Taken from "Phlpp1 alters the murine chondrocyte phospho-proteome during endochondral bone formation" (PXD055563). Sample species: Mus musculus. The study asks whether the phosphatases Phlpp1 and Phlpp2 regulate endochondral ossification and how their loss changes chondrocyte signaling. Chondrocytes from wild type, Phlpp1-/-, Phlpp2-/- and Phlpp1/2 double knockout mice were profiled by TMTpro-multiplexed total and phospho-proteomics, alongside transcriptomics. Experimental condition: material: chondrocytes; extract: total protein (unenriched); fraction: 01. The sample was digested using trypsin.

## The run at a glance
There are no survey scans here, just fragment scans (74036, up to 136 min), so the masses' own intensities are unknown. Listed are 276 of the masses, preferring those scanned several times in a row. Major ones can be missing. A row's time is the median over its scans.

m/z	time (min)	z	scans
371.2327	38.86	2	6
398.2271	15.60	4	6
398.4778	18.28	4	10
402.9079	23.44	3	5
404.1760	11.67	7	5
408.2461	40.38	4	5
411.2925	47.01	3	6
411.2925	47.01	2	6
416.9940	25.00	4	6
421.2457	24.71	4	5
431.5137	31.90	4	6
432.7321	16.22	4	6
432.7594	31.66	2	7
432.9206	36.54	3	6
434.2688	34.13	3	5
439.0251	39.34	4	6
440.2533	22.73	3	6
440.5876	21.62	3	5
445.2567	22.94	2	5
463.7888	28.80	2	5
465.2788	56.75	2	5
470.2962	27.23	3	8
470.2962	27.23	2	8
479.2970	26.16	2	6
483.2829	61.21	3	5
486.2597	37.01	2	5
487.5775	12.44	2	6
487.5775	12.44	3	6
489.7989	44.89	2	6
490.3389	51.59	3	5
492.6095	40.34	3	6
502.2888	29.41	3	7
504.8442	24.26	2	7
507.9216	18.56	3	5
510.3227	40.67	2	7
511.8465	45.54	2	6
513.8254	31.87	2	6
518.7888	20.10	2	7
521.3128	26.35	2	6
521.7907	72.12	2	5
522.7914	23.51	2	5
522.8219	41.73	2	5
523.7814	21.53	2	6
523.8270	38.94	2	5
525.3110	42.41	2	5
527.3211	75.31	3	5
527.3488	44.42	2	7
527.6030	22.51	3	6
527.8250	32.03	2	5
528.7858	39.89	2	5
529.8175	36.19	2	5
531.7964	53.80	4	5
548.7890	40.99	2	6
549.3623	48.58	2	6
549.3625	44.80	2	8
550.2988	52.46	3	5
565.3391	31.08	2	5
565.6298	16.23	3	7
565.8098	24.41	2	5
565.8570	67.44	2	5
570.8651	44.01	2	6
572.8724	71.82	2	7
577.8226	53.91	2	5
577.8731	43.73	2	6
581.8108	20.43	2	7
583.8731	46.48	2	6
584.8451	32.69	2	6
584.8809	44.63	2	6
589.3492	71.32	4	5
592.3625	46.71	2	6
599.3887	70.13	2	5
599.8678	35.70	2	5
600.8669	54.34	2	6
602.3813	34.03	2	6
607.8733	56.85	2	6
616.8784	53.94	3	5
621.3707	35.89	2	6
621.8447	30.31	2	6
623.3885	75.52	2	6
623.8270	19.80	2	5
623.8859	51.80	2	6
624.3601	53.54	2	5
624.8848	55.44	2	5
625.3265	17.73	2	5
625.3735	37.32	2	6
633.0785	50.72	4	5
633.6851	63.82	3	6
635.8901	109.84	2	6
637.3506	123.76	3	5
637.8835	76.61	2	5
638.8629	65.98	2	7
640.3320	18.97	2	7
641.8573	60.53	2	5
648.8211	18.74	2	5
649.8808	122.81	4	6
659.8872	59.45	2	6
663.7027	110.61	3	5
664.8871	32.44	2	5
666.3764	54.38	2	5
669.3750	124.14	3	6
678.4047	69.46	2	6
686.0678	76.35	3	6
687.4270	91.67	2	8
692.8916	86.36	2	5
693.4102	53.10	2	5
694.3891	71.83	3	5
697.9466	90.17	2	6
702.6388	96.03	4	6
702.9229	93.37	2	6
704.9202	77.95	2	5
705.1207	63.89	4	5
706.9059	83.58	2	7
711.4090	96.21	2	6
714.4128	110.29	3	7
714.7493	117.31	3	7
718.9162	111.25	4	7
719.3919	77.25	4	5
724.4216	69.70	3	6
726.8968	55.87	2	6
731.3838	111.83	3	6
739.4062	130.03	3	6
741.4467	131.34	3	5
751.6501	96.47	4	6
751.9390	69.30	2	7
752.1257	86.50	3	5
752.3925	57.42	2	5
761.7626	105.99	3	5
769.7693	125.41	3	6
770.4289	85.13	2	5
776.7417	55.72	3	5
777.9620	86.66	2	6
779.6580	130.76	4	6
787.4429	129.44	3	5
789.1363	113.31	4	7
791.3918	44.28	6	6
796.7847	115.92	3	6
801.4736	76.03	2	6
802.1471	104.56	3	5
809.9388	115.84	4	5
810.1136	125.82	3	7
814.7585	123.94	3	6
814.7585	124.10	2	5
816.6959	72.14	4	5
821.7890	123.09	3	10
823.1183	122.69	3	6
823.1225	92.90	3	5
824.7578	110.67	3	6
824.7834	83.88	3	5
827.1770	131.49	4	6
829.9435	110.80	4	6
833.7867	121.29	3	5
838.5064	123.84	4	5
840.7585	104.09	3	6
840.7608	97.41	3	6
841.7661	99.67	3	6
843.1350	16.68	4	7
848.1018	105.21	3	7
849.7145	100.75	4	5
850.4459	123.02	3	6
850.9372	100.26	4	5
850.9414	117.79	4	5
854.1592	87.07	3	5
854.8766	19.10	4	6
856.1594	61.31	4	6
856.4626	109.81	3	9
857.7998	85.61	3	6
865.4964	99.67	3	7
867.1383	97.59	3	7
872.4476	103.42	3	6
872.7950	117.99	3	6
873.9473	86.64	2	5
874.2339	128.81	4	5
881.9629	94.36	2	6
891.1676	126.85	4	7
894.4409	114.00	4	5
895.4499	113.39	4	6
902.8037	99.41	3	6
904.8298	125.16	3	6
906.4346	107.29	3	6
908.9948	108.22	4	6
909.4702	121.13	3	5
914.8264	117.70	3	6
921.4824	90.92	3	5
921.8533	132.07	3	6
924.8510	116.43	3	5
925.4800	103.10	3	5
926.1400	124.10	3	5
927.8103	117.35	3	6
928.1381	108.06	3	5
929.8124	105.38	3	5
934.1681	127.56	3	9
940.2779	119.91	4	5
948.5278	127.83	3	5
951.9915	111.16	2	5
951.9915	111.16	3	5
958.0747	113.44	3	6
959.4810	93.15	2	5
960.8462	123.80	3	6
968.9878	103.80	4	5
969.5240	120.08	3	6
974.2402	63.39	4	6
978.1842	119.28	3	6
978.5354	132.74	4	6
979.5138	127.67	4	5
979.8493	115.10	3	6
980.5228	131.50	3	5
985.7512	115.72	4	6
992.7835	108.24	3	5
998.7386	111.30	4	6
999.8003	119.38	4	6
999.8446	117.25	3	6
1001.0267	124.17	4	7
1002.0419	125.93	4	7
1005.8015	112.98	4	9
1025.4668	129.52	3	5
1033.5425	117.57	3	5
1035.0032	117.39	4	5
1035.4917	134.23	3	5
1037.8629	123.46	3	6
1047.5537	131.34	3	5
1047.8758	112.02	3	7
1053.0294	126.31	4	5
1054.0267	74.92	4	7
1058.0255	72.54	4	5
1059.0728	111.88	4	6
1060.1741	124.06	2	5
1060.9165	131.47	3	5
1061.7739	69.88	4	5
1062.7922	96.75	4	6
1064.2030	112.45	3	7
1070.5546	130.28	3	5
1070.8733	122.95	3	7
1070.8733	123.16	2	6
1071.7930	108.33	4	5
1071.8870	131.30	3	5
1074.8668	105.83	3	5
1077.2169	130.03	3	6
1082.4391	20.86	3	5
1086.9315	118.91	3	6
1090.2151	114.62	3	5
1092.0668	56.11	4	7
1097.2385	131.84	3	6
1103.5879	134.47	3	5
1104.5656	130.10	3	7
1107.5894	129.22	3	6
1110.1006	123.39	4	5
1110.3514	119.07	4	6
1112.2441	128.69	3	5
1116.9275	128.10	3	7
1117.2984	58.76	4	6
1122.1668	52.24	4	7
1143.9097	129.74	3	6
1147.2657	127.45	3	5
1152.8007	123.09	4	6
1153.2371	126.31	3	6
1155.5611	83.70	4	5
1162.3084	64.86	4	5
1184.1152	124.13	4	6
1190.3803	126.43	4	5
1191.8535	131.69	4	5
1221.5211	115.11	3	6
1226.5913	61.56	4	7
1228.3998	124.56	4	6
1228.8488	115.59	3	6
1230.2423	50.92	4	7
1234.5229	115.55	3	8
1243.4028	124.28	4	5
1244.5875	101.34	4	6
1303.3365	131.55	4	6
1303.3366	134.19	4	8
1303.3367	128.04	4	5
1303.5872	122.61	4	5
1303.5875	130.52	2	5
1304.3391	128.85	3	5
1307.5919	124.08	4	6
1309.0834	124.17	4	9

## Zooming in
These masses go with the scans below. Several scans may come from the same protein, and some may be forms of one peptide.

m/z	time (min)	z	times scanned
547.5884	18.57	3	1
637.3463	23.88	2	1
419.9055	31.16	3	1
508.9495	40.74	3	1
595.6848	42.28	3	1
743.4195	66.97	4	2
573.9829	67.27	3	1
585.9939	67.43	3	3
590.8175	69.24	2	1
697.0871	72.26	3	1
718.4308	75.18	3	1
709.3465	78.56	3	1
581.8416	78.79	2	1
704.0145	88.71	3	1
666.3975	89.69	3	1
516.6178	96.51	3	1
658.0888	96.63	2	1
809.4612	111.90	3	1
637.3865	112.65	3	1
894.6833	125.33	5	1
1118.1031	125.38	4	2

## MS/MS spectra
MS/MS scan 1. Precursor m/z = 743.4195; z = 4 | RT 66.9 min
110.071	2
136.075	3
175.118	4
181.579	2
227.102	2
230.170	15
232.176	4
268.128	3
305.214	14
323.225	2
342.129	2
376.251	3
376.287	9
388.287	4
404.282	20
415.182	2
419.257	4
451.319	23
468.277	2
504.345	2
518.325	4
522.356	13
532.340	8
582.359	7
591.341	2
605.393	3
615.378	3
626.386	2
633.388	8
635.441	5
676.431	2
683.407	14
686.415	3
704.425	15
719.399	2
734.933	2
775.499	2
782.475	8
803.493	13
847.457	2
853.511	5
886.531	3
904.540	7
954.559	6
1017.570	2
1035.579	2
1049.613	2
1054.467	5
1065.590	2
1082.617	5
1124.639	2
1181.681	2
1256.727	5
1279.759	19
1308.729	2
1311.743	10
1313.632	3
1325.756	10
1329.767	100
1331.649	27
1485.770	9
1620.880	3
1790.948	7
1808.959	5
Fragment annotation:
451.319  y1
522.356  y2
635.441  y3
1049.613  y7
376.251  b1
591.341  b3
719.399  b4
847.457  b5
1279.759  b6
1620.880  b9
1808.959  b11
504.345  y2-H2O
1790.948  b11-H2O
305.214  whole tag
Possible peptides:
1. [TMTpro]-ASQQQK[TMTpro]PEDSTIPSTELAK[TMTpro] (confidence 99%)

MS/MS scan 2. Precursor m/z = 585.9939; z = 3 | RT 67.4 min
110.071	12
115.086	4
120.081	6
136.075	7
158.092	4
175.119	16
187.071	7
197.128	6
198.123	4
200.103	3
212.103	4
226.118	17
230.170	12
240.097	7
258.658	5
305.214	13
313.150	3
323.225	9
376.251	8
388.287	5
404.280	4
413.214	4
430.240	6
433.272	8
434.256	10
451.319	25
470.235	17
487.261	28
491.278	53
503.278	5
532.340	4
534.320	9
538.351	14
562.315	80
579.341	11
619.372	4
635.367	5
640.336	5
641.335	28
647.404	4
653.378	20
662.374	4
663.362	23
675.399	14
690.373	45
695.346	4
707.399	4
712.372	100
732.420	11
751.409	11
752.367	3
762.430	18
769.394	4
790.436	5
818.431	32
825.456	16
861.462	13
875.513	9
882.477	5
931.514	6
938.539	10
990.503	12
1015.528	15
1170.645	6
Fragment annotation:
175.119  y1
487.261  y4
712.372  y6
825.456  y7
938.539  y8
376.251  b1
491.278  b2
562.315  b3
690.373  b4
818.431  b5
931.514  b6
158.092  y1-NH3
470.235  y4-NH3
695.346  y6-NH3
534.320  a3
662.374  a4
790.436  a5
187.071  DA internal
198.123  PQ-CO internal
200.103  AQ internal
226.118  PQ internal
313.150  PQS internal
305.214  whole tag
Possible peptides:
1. [TMTpro]-ADAQQLLPQPQSR (confidence 99%)

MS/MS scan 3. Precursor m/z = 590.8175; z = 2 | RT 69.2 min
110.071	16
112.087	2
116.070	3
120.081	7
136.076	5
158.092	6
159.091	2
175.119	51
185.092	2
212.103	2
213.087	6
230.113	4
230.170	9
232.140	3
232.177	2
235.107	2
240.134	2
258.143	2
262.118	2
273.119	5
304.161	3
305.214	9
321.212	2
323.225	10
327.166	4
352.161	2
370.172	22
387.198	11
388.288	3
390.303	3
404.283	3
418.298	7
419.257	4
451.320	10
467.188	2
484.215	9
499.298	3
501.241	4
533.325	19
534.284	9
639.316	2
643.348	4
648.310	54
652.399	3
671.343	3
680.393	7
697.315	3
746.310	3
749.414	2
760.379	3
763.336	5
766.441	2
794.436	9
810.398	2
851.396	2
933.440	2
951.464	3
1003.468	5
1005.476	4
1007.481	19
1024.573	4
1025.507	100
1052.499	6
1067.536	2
Fragment annotation:
175.119  y1
387.198  y3
501.241  y4
648.310  y5
763.336  y6
418.298  b1
533.325  b2
680.393  b3
794.436  b4
158.092  y1-NH3
273.119  y2-NH3
370.172  y3-NH3
484.215  y4-NH3
746.310  y6-NH3
390.303  a1
652.399  a3
766.441  a4
185.092  PD-CO internal
212.103  NP internal
213.087  PD internal
262.118  FN internal
112.087  Imm-R-NH3
120.081  Imm-F
305.214  whole tag
Possible peptides:
1. [TMTpro]-LDFNPDR (confidence 98%)

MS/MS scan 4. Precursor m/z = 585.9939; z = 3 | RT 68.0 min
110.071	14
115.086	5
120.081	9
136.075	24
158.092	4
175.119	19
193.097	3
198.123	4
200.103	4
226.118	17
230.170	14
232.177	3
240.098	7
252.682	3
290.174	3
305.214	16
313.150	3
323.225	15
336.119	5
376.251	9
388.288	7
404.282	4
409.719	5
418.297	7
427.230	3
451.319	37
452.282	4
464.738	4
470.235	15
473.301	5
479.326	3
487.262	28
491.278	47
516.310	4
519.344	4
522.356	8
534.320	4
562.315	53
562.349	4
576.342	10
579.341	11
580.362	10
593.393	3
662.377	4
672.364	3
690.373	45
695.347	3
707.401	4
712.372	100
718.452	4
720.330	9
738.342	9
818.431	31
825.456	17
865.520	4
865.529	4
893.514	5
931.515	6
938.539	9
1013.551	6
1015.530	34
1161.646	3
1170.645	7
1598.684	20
Same precursor as scan 2. Recurring here: scan 2's b4, b5, b6, y1, y4, y6, y7 and y8.
Fragment annotation:
175.119  y1
487.262  y4
712.372  y6
825.456  y7
938.539  y8
376.251  b1
491.278  b2
562.315  b3
690.373  b4
818.431  b5
931.515  b6
158.092  y1-NH3
470.235  y4-NH3
695.347  y6-NH3
672.364  b4-H2O
534.320  a3
662.377  a4
198.123  PQ-CO internal
200.103  AQ internal
226.118  PQ internal
313.150  PQS internal
452.282  QLLP internal
305.214  whole tag
Possible peptides:
1. [TMTpro]-ADAQQLLPQPQSR (confidence 99%)

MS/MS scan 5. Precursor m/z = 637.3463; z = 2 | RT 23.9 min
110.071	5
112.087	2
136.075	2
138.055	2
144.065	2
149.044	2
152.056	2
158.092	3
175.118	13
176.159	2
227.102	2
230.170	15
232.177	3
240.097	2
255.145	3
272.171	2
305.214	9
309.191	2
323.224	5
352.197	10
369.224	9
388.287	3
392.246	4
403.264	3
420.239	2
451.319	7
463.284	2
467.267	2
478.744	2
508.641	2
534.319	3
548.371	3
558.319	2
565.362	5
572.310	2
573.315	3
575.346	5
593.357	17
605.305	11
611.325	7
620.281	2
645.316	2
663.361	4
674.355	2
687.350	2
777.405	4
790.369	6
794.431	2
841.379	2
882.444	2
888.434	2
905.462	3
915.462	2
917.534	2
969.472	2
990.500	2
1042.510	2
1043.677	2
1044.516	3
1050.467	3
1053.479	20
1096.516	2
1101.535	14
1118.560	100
Fragment annotation:
175.118  y1
272.171  y2
369.224  y3
611.325  y5
882.444  y8
392.246  b1
463.284  b2
534.319  b3
663.361  b4
777.405  b5
905.462  b6
158.092  y1-NH3
255.145  y2-NH3
352.197  y3-NH3
888.434  b6-NH3
112.087  Imm-R-NH3
305.214  whole tag
Possible peptides:
1. [TMTpro]-SAAENQPPR (confidence 99%)

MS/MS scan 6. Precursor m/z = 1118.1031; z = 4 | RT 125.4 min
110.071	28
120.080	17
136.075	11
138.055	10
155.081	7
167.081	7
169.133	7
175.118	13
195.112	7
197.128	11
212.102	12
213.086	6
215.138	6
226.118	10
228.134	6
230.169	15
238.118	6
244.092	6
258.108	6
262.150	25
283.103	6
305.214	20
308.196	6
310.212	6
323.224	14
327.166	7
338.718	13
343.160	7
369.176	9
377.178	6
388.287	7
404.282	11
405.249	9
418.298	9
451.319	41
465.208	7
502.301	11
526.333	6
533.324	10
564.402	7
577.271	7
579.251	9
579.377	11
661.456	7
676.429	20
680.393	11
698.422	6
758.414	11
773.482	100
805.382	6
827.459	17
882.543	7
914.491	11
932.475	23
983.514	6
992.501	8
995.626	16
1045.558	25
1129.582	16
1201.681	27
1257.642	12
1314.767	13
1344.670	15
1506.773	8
Fragment annotation:
451.319  y1
579.377  y2
676.429  y3
338.718  y3²⁺
773.482  y4
1506.773  y11
404.282  b1
533.324  b2
680.393  b3
827.459  b4
914.491  b5
1129.582  b7
1257.642  b8
1344.670  b9
983.514  b6-H2O
155.081  PG internal
169.133  PV-CO internal
195.112  PP internal
197.128  PV internal
226.118  QP internal
308.196  PPL internal
310.212  LPV internal
327.166  PSAA internal
343.160  SPSA internal
369.176  PGVD internal
405.249  PPPL internal
502.301  PPPPL internal
120.080  Imm-F
136.075  Imm-Y
305.214  whole tag
Possible peptides:
1. [TMTpro]-VEFFSSQQSPSAALGQPPPPLPVIALPGVDDSYPPQK[TMTpro] (confidence 90%)

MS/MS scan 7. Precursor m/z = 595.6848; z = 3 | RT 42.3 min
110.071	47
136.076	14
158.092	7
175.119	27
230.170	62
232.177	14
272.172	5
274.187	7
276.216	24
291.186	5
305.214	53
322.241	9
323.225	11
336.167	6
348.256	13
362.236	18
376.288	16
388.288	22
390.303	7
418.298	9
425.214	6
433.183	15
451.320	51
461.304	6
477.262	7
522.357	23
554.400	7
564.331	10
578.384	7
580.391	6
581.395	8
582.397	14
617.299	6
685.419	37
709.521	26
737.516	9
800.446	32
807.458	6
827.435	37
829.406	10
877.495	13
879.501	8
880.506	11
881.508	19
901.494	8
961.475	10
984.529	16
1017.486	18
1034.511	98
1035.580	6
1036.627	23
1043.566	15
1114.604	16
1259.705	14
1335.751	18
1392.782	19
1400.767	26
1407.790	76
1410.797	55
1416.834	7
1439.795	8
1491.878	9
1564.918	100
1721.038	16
Fragment annotation:
451.320  y1
522.357  y2
685.419  y3
800.446  y4
901.494  y5
737.516  b1
984.529  y6-CH4SO
1036.627  b4-CH4SO
709.521  a1
136.076  Imm-Y
305.214  whole tag
Possible peptides:
1. [TMTpro]-K[TMTpro]M[Oxidation]TDYAK[TMTpro] (confidence 99%)

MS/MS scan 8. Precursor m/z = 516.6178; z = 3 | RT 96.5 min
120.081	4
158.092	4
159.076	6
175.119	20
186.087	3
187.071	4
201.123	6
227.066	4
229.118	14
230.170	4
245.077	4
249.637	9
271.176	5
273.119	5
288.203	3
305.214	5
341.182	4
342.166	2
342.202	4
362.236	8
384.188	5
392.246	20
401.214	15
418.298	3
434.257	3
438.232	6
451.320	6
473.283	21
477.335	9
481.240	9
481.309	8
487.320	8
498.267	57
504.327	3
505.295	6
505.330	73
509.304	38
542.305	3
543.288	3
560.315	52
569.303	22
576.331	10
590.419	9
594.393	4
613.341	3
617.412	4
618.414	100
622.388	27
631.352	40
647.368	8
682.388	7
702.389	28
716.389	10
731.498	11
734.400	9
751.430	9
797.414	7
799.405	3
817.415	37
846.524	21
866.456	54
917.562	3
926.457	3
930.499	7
Fragment annotation:
175.119  y1
401.214  y3
498.267  y4
249.637  y4²⁺
569.303  y5
682.388  y6
797.414  y7
926.457  y8
362.236  b1
509.304  b2
622.388  b3
751.430  b4
866.456  b5
158.092  y1-NH3
384.188  y3-NH3
481.240  y4-NH3
481.309  a2
594.393  a3
120.081  Imm-F
305.214  whole tag
Possible peptides:
1. [TMTpro]-GFLEDLAPPER (confidence 99%)

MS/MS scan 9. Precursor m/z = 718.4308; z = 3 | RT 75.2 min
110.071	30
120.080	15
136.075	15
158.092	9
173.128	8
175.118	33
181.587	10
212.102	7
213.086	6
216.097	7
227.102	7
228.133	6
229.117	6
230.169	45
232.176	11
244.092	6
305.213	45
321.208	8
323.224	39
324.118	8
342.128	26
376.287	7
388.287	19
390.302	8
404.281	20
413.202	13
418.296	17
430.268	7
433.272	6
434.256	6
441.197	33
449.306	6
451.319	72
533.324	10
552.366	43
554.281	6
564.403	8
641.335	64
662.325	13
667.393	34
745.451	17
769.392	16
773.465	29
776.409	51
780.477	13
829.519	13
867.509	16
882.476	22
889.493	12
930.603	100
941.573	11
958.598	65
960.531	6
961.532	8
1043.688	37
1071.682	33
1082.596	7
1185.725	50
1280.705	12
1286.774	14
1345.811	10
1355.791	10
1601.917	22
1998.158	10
Fragment annotation:
451.319  y1
552.366  y2
667.393  y3
780.477  y4
867.509  y5
434.256  y5²⁺
1082.596  y7
430.268  b5²⁺
958.598  b6
1071.682  b7
1185.725  b8
1286.774  b9
1601.917  b12
745.451  b4-NH3
941.573  b6-NH3
1355.791  b10-H2O
930.603  a6
1043.688  a7
305.213  whole tag
Possible peptides:
1. [TMTpro]-RLTSPVINTSLDTK[TMTpro] (confidence 99%)

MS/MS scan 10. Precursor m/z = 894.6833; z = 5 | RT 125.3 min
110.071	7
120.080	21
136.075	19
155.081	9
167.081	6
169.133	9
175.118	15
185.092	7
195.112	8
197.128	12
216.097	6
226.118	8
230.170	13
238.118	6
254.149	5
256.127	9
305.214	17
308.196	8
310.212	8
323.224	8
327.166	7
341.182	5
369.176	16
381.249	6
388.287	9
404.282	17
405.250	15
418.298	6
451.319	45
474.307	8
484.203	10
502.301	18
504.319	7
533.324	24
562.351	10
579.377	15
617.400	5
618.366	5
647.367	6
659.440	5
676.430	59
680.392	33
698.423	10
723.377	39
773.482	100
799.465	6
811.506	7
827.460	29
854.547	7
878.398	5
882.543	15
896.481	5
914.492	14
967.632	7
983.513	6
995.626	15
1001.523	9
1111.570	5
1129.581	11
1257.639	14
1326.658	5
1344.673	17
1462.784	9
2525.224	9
Same neutral mass as scan 6, in a different charge state and at about the same time. The peaks in common include that scan's b5, b7, b8, b9, y1, y2, y3 and y4.
Fragment annotation:
451.319  y1
579.377  y2
676.430  y3
773.482  y4
404.282  b1
533.324  b2
680.392  b3
827.460  b4
914.492  b5
1001.523  b6
1129.581  b7
1257.639  b8
1344.673  b9
562.351  y2-NH3
896.481  b5-H2O
983.513  b6-H2O
1111.570  b7-H2O
1326.658  b9-H2O
799.465  a4
155.081  PG internal
167.081  SP-H2O internal
169.133  PV-CO internal
185.092  SP internal
195.112  PP internal
197.128  PV internal
216.097  SQ internal
226.118  QP internal
238.118  PSA-H2O internal
254.149  PGV internal
256.127  PSA internal
308.196  PPL internal
310.212  LPV internal
327.166  PSAA internal
369.176  PGVD internal
381.249  PVIA internal
405.250  PPPL internal
484.203  PGVDD internal
502.301  PPPPL internal
504.319  PPLPV internal
617.400  PPLPVI internal
120.080  Imm-F
136.075  Imm-Y
305.214  whole tag
Possible peptides:
1. [TMTpro]-VEFFSSQQSPSAALGQPPPPLPVIALPGVDDSYPPQK[TMTpro] (confidence 90%)

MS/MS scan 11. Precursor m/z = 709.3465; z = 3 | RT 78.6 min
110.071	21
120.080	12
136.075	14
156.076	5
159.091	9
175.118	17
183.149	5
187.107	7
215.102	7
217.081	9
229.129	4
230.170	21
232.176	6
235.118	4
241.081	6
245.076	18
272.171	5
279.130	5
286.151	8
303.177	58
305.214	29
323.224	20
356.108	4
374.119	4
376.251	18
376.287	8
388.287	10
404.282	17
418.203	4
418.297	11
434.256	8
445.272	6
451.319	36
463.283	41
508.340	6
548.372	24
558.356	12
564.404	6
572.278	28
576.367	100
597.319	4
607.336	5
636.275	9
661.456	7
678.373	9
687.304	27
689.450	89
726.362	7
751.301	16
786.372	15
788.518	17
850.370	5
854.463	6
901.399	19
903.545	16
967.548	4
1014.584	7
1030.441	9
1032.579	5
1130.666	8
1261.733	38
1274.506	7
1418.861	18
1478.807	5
Fragment annotation:
175.118  y1
303.177  y2
418.203  y3
636.275  y5
751.301  y6
850.370  y7
376.251  b1
463.283  b2
576.367  b3
689.450  b4
788.518  b5
903.545  b6
1032.579  b7
286.151  y2-NH3
572.278  y5-CH4SO
687.304  y6-CH4SO
786.372  y7-CH4SO
901.399  y8-CH4SO
1030.441  y9-CH4SO
1274.506  y11-CH4SO
445.272  b2-H2O
558.356  b3-H2O
1014.584  b7-H2O
548.372  a3
661.456  a4
187.107  VD-CO internal
215.102  VD internal
217.081  DE-CO internal
245.076  DE internal
356.108  DEE-H2O internal
374.119  DEE internal
305.214  whole tag
Possible peptides:
1. [TMTpro]-ASLLVDEEDVDAM[Oxidation]DQR (confidence 99%)

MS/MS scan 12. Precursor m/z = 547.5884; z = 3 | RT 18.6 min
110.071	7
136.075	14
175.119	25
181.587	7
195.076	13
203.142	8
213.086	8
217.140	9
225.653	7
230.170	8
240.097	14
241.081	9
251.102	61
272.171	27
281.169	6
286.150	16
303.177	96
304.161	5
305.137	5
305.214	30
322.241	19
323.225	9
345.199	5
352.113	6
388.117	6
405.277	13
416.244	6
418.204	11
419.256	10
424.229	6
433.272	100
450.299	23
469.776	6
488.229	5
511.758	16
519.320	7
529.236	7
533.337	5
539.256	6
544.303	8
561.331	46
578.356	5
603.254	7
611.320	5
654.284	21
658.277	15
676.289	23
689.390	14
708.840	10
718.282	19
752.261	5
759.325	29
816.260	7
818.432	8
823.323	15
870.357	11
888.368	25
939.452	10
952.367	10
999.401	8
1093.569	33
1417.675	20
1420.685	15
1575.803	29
Fragment annotation:
175.119  y1
303.177  y2
418.204  y3
676.289  y5
823.323  y6
952.367  y7
433.272  b1
561.331  b2
689.390  b3
818.432  b4
286.150  y2-NH3
529.236  y4-H2O
658.277  y5-H2O
759.325  y6-CH4SO
888.368  y7-CH4SO
544.303  b2-NH3
405.277  a1
533.337  a2
305.214  whole tag
Possible peptides:
1. [TMTpro]-QQQEM[Oxidation]EEDQR (confidence 99%)

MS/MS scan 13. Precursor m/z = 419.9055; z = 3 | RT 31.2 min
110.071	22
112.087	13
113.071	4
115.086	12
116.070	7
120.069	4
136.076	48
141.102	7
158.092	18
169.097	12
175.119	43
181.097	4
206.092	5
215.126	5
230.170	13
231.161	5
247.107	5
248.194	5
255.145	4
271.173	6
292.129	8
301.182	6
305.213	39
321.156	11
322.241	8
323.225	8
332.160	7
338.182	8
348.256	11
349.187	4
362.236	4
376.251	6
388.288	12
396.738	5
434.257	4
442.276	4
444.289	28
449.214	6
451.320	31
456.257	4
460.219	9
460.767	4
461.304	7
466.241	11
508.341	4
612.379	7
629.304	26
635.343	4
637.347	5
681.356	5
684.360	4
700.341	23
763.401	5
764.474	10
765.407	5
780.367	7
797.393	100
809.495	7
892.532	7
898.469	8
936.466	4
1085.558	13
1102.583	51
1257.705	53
Fragment annotation:
175.119  y1
338.182  y2
466.241  y3
629.304  y4
700.341  y5
797.393  y6
231.161  b1²⁺
396.738  b4²⁺
460.767  b5²⁺
158.092  y1-NH3
321.156  y2-NH3
449.214  y3-NH3
780.367  y6-NH3
271.173  b2-NH3²⁺
612.379  b3-NH3
1257.705  parent
332.160  PAY internal
460.219  PAYQ internal
112.087  Imm-R-NH3
136.076  Imm-Y
305.213  whole tag
Possible peptides:
1. [TMTpro]-RPAYQYR (confidence 99%)

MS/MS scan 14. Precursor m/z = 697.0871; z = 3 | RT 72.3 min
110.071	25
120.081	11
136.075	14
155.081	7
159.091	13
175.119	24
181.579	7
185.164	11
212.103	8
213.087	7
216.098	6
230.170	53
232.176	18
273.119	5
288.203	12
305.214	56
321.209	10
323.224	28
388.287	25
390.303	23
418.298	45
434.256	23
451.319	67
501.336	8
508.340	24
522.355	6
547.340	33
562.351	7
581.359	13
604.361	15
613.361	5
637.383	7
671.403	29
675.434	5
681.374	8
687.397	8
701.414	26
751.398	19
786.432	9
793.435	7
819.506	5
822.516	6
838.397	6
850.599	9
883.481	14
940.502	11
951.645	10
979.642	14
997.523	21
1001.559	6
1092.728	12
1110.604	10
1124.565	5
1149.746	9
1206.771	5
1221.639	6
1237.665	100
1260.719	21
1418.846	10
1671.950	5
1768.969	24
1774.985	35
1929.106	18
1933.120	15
Fragment annotation:
451.319  y1
508.340  y2
671.403  y3
786.432  y4
883.481  y5
940.502  y6
997.523  y7
1110.604  y8
1671.950  y10
418.298  b1
850.599  b2
979.642  b3
1092.728  b4
1149.746  b5
1206.771  b6
1418.846  b8
1221.639  y9-H2O
701.414  b8-NH3²⁺
390.303  a1
951.645  a3
212.103  GGP internal
675.434  K[TMTpro]EL internal
136.075  Imm-Y
305.214  whole tag
Possible peptides:
1. [TMTpro]-IK[TMTpro]ELGGPDYGK[TMTpro] (confidence 99%)

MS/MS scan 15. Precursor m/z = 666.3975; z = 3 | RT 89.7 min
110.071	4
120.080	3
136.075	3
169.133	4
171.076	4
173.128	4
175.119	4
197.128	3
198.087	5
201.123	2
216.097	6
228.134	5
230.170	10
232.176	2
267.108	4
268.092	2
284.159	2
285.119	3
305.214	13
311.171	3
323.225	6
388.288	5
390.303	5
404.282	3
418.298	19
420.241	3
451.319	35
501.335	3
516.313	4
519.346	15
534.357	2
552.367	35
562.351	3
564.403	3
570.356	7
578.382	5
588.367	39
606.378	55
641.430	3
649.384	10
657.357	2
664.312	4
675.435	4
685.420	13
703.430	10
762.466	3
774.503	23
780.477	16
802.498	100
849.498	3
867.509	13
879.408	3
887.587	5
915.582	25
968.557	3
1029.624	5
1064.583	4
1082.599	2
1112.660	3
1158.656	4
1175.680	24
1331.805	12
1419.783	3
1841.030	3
Relative to scan 9, the neutral mass is about 156.10 Da lighter. Shared peaks include that scan's y1, y2, y4, y5 and y7. Shifted by that mass: scan 9's b6 to 802.498 (b5 here), b7 to 915.582 (b6 here), b8 to 1029.624 (b7 here).
Fragment annotation:
451.319  y1
552.367  y2
780.477  y4
867.509  y5
968.557  y6
1082.599  y7
418.298  b1
519.346  b2
606.378  b3
703.430  b4
802.498  b5
915.582  b6
1029.624  b7
534.357  y2-H2O
649.384  y3-H2O
762.466  y4-H2O
849.498  y5-H2O
1064.583  y7-H2O
501.335  b2-H2O
588.367  b3-H2O
685.420  b4-H2O
1112.660  b8-H2O
390.303  a1
578.382  a3
675.435  a4
774.503  a5
887.587  a6
169.133  PV-CO internal
173.128  SL-CO internal
197.128  PV internal
198.087  NT-H2O internal
201.123  SL internal
216.097  NT internal
228.134  IN internal
284.159  SPV internal
305.214  whole tag
Possible peptides:
1. [TMTpro]-LTSPVINTSLDTK[TMTpro] (confidence 99%)

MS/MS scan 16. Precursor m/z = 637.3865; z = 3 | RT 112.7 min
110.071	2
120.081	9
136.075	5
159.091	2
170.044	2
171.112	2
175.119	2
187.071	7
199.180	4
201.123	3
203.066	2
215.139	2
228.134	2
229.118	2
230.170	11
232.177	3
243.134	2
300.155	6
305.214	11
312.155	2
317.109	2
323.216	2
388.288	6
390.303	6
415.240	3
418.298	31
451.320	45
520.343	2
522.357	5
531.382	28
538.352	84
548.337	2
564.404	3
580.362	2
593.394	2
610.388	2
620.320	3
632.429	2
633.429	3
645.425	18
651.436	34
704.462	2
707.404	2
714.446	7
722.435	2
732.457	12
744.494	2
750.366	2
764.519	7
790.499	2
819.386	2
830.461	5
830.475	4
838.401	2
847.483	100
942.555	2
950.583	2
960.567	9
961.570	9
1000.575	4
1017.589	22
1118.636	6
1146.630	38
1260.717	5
Fragment annotation:
451.320  y1
538.352  y2
651.436  y3
764.519  y4
950.583  y6
418.298  b1
531.382  b2
645.425  b3
732.457  b4
847.483  b5
960.567  b6
1017.589  b7
1146.630  b8
520.343  y2-H2O
633.429  y3-H2O
714.446  b4-H2O
830.461  b5-NH3
942.555  b6-H2O
390.303  a1
704.462  a4
1118.636  a8
171.112  LG internal
187.071  GE internal
201.123  IS internal
203.066  SD internal
215.139  EL-CO internal
228.134  LN internal
229.118  DL internal
243.134  EL internal
300.155  LGE internal
317.109  NSD internal
305.214  whole tag
961.570  b6+i
Possible peptides:
1. [TMTpro]-LLNSDLGELISK[TMTpro] (confidence 99%)

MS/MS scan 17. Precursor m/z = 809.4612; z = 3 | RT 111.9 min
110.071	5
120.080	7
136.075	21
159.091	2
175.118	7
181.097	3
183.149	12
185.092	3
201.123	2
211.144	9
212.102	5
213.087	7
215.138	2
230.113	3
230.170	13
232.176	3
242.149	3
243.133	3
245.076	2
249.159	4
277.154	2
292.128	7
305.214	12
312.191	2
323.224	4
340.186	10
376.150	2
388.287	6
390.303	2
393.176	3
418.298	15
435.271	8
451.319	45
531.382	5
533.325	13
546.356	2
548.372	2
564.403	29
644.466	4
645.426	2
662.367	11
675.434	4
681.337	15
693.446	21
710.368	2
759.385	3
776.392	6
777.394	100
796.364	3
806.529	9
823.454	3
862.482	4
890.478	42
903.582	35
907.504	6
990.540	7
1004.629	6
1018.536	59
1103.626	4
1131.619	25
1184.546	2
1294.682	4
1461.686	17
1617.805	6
Fragment annotation:
451.319  y1
564.403  y2
693.446  y3
806.529  y4
903.582  y5
1004.629  y6
418.298  b1
533.325  b2
662.367  b3
777.394  b4
890.478  b5
1018.536  b6
1131.619  b7
1294.682  b8
675.434  y3-H2O
759.385  b4-H2O
390.303  a1
862.482  a5
990.540  a6
1103.626  a7
183.149  PL-CO internal
211.144  PL internal
212.102  QT-H2O internal
215.138  LE-CO internal
230.113  QT internal
242.149  LQ internal
243.133  LE internal
245.076  DE internal
249.159  LY-CO internal
277.154  LY internal
292.128  YQ internal
312.191  TPL internal
340.186  PLE internal
393.176  YQT internal
136.075  Imm-Y
305.214  whole tag
Possible peptides:
1. [TMTpro]-LDEDLQLYQTPLELK[TMTpro] (confidence 99%)

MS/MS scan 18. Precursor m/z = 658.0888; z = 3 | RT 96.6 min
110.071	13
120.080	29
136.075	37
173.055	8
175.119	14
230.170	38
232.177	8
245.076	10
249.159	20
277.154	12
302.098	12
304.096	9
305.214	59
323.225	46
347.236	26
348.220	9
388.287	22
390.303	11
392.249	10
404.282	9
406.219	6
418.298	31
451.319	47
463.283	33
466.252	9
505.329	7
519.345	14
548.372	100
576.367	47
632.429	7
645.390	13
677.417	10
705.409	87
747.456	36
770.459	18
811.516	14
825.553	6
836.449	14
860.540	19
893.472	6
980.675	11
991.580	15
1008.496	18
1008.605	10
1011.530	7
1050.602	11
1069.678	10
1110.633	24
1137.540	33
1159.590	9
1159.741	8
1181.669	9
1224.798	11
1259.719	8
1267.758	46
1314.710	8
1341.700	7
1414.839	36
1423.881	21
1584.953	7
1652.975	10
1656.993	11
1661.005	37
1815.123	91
Fragment annotation:
451.319  y1
548.372  y2
980.675  y3
1224.798  y5
418.298  b1
519.345  b2
632.429  b3
747.456  b4
860.540  b5
991.580  b6
1423.881  b7
390.303  a1
305.214  whole tag
Possible peptides:
1. [TMTpro]-LTLDLMK[TMTpro]PK[TMTpro] as its M+1 isotope (confidence 99%)

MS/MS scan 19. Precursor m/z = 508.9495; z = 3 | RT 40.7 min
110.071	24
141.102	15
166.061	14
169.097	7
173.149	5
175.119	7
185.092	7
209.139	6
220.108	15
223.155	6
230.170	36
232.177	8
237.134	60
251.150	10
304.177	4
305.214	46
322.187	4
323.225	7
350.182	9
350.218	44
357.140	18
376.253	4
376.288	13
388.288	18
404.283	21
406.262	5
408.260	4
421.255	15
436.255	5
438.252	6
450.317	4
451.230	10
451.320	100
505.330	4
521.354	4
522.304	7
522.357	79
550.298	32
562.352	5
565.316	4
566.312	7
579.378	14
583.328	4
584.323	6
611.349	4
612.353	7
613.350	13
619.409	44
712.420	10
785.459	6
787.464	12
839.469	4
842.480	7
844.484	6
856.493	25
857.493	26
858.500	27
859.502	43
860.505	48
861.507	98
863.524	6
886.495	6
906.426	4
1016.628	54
Fragment annotation:
451.320  y1
522.357  y2
619.409  y3
237.134  b2
350.218  b3
421.255  b4
550.298  b5
906.426  b9
505.330  y2-NH3
209.139  a2
522.304  a5
322.187  HLA internal
357.140  PSGD internal
451.230  HLAE internal
110.071  Imm-H
305.214  whole tag
Possible peptides:
1. VHLAEPSGDPAK[TMTpro] (confidence 99%)

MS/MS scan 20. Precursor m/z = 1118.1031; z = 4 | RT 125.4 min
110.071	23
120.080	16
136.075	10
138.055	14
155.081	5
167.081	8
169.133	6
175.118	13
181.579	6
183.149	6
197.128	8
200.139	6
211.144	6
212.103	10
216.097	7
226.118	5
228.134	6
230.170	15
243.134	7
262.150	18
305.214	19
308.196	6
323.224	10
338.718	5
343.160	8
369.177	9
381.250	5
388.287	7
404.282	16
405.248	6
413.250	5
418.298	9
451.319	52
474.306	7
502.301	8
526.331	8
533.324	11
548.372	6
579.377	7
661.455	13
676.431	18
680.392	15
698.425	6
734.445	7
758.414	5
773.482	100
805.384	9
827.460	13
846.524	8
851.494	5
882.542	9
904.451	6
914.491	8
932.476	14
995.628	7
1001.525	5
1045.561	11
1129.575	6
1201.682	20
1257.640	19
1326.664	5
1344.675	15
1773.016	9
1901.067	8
Same precursor as scan 6 and at about the same time. The peaks in common include scan 6's b7, b8, b9, y1, y2, y3, y3²⁺ and y4.
Fragment annotation:
451.319  y1
579.377  y2
676.431  y3
338.718  y3²⁺
773.482  y4
404.282  b1
533.324  b2
680.392  b3
827.460  b4
914.491  b5
1001.525  b6
1129.575  b7
1257.640  b8
1344.675  b9
1326.664  b9-H2O
155.081  PG internal
169.133  PV-CO internal
183.149  PL-CO internal
197.128  PV internal
211.144  PL internal
216.097  SQ internal
226.118  QP internal
308.196  PPL internal
343.160  SPSA internal
369.177  PGVD internal
381.250  PVIA internal
405.248  PPPL internal
502.301  PPPPL internal
120.080  Imm-F
136.075  Imm-Y
305.214  whole tag
Possible peptides:
1. [TMTpro]-VEFFSSQQSPSAALGQPPPPLPVIALPGVDDSYPPQK[TMTpro] (confidence 90%)

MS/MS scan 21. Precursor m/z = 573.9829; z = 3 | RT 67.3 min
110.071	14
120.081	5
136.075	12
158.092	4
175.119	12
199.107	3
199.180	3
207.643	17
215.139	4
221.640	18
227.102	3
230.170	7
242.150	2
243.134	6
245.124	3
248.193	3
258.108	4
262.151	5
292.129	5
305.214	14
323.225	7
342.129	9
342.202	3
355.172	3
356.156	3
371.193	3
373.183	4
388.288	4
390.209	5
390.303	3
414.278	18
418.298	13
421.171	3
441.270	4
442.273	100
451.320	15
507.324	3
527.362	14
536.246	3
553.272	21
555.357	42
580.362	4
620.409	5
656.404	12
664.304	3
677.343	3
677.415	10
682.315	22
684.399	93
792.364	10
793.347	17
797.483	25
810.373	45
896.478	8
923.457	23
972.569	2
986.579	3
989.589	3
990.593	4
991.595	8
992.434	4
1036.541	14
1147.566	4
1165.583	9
Fragment annotation:
175.119  y1
262.151  y2
390.209  y3
553.272  y4
682.315  y5
810.373  y6
923.457  y7
1036.541  y8
1165.583  y9
442.273  b1
221.640  b1²⁺
555.357  b2
684.399  b3
797.483  b4
158.092  y1-NH3
245.124  y2-NH3
373.183  y3-NH3
536.246  y4-NH3
664.304  y5-H2O
792.364  y6-H2O
793.347  y6-NH3
1147.566  y9-H2O
414.278  a1
527.362  a2
656.404  a3
215.139  IE-CO internal
242.150  IQ internal
243.134  IE internal
258.108  QE internal
292.129  YQ internal
371.193  IQE internal
421.171  QEY internal
110.071  Imm-H
136.075  Imm-Y
305.214  whole tag
Possible peptides:
1. [TMTpro]-HIELIQEYQSR (confidence 99%)

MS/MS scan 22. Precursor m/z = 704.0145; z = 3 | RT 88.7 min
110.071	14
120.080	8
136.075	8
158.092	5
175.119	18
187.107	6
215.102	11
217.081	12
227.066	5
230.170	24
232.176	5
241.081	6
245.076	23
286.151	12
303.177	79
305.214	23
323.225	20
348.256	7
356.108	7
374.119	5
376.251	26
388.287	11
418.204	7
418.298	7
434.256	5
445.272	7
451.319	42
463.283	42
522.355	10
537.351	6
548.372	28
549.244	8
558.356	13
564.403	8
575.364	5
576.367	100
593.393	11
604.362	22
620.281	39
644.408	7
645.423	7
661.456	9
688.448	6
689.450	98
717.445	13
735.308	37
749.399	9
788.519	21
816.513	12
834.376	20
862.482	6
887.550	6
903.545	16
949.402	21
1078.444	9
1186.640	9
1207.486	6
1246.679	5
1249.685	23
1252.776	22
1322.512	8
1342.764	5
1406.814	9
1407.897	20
Compared with scan 11, the neutral mass is about 16.00 Da lighter. The peaks in common include that scan's b2, b3, b4, b5, b6, y1, y2 and y3. Shifted by that mass: that scan's y5 to 620.281, y6 to 735.308, y7 to 834.376.
Fragment annotation:
175.119  y1
303.177  y2
418.204  y3
549.244  y4
620.281  y5
735.308  y6
834.376  y7
949.402  y8
1078.444  y9
1207.486  y10
1322.512  y11
376.251  b1
463.283  b2
576.367  b3
689.450  b4
788.519  b5
903.545  b6
158.092  y1-NH3
286.151  y2-NH3
445.272  b2-H2O
558.356  b3-H2O
348.256  a1
548.372  a3
661.456  a4
187.107  VD-CO internal
215.102  VD internal
217.081  DE-CO internal
227.066  DE-H2O internal
245.076  DE internal
356.108  DEE-H2O internal
374.119  DEE internal
305.214  whole tag
Possible peptides:
1. [TMTpro]-ASLLVDEEDVDAMDQR (confidence 99%)
Probably mixed in: [TMTpro]-ALDLVAAK[TMTpro] (2+), giving y1 451.319, y2 522.355, y3 593.393, b3 604.362, b4 717.445, b5 816.513, b6 887.550

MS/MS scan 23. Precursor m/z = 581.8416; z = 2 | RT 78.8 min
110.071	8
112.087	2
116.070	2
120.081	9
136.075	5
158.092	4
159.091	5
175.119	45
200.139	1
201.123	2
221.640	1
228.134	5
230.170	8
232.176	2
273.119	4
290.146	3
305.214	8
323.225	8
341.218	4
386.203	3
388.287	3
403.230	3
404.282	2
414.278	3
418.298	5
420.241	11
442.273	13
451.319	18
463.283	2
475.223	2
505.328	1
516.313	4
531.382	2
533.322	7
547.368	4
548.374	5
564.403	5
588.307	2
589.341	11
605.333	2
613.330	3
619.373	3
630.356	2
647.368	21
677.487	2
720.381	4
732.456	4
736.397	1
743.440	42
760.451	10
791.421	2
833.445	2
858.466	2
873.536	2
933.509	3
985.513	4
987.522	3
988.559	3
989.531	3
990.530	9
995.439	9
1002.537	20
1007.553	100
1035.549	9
Fragment annotation:
175.119  y1
290.146  y2
403.230  y3
516.313  y4
630.356  y5
743.440  y6
420.241  b1
533.322  b2
647.368  b3
760.451  b4
873.536  b5
988.559  b6
158.092  y1-NH3
273.119  y2-NH3
386.203  y3-NH3
613.330  y5-NH3
505.328  a2
619.373  a3
732.456  a4
341.218  LNL internal
112.087  Imm-R-NH3
305.214  whole tag
Possible peptides:
1. [TMTpro]-DLNLLDR (confidence 99%)

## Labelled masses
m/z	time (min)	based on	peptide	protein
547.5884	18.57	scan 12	[TMTpro]-QQQEM[Oxidation]EEDQR	Ptk2
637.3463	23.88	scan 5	[TMTpro]-SAAENQPPR	Chsy3
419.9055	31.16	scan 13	[TMTpro]-RPAYQYR	Chsy3
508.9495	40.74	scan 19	VHLAEPSGDPAK[TMTpro]	Phpt1
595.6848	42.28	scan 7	[TMTpro]-K[TMTpro]M[Oxidation]TDYAK[TMTpro]	Psmd8
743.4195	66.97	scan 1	[TMTpro]-ASQQQK[TMTpro]PEDSTIPSTELAK[TMTpro]	Psmd8
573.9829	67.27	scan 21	[TMTpro]-HIELIQEYQSR	Chsy3
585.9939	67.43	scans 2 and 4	[TMTpro]-ADAQQLLPQPQSR	Chsy3
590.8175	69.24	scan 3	[TMTpro]-LDFNPDR	Cyp51a1
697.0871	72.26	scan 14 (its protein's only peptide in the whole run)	[TMTpro]-IK[TMTpro]ELGGPDYGK[TMTpro]	Isy1 (rests on one peptide)
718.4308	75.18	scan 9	[TMTpro]-RLTSPVINTSLDTK[TMTpro]	Ankrd13a
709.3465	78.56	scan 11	[TMTpro]-ASLLVDEEDVDAM[Oxidation]DQR	Nup98
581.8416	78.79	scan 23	[TMTpro]-DLNLLDR	Cyp51a1
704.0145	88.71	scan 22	[TMTpro]-ASLLVDEEDVDAMDQR	Nup98
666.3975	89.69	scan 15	[TMTpro]-LTSPVINTSLDTK[TMTpro]	Ankrd13a
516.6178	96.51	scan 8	[TMTpro]-GFLEDLAPPER	Nup98
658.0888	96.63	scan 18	[TMTpro]-LTLDLMK[TMTpro]PK[TMTpro] as its M+1 isotope	Ankrd13a
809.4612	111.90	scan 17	[TMTpro]-LDEDLQLYQTPLELK[TMTpro]	Nup98
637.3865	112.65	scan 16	[TMTpro]-LLNSDLGELISK[TMTpro]	Ptk2
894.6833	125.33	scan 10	[TMTpro]-VEFFSSQQSPSAALGQPPPPLPVIALPGVDDSYPPQK[TMTpro]	Chsy3
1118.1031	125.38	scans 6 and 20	[TMTpro]-VEFFSSQQSPSAALGQPPPPLPVIALPGVDDSYPPQK[TMTpro]	Chsy3

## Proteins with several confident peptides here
- Scans 1 and 7: 2 peptides of 26S proteasome non-ATPase regulatory subunit 8 (Psmd8, Q9CX56). These scans cover residues 301-307 and 322-340 of its 353 residues.
- Scans 2, 4, 5, 6, 10, 13, 20 and 21: 5 peptides of Chondroitin sulfate synthase 3 (Chsy3, Q5DTK1). These scans cover residues 57-69, 203-239, 400-406, 478-486 and 672-682 of its 884 residues.
- Scans 3 and 23: 2 peptides of Lanosterol 14-alpha demethylase (Cyp51a1, Q8K0C4). These scans cover residues 359-365 and 419-425 of its 503 residues.
- Scans 8, 11, 17 and 22: 3 peptides of Nuclear pore complex protein Nup98-Nup96 (Nup98, Q6PFD9). These scans cover residues 996-1011, 1207-1221 and 1668-1678 of its 1816 residues.
- Scans 9, 15 and 18: 3 peptides of Ankyrin repeat domain-containing protein 13A (Ankrd13a, Q80UP5). These scans cover residues 211-219 and 226-239 of its 588 residues.
- Scans 12 and 16: 2 peptides of Focal adhesion kinase 1 (Ptk2, P34152). These scans cover residues 815-824 and 989-1000 of its 1052 residues.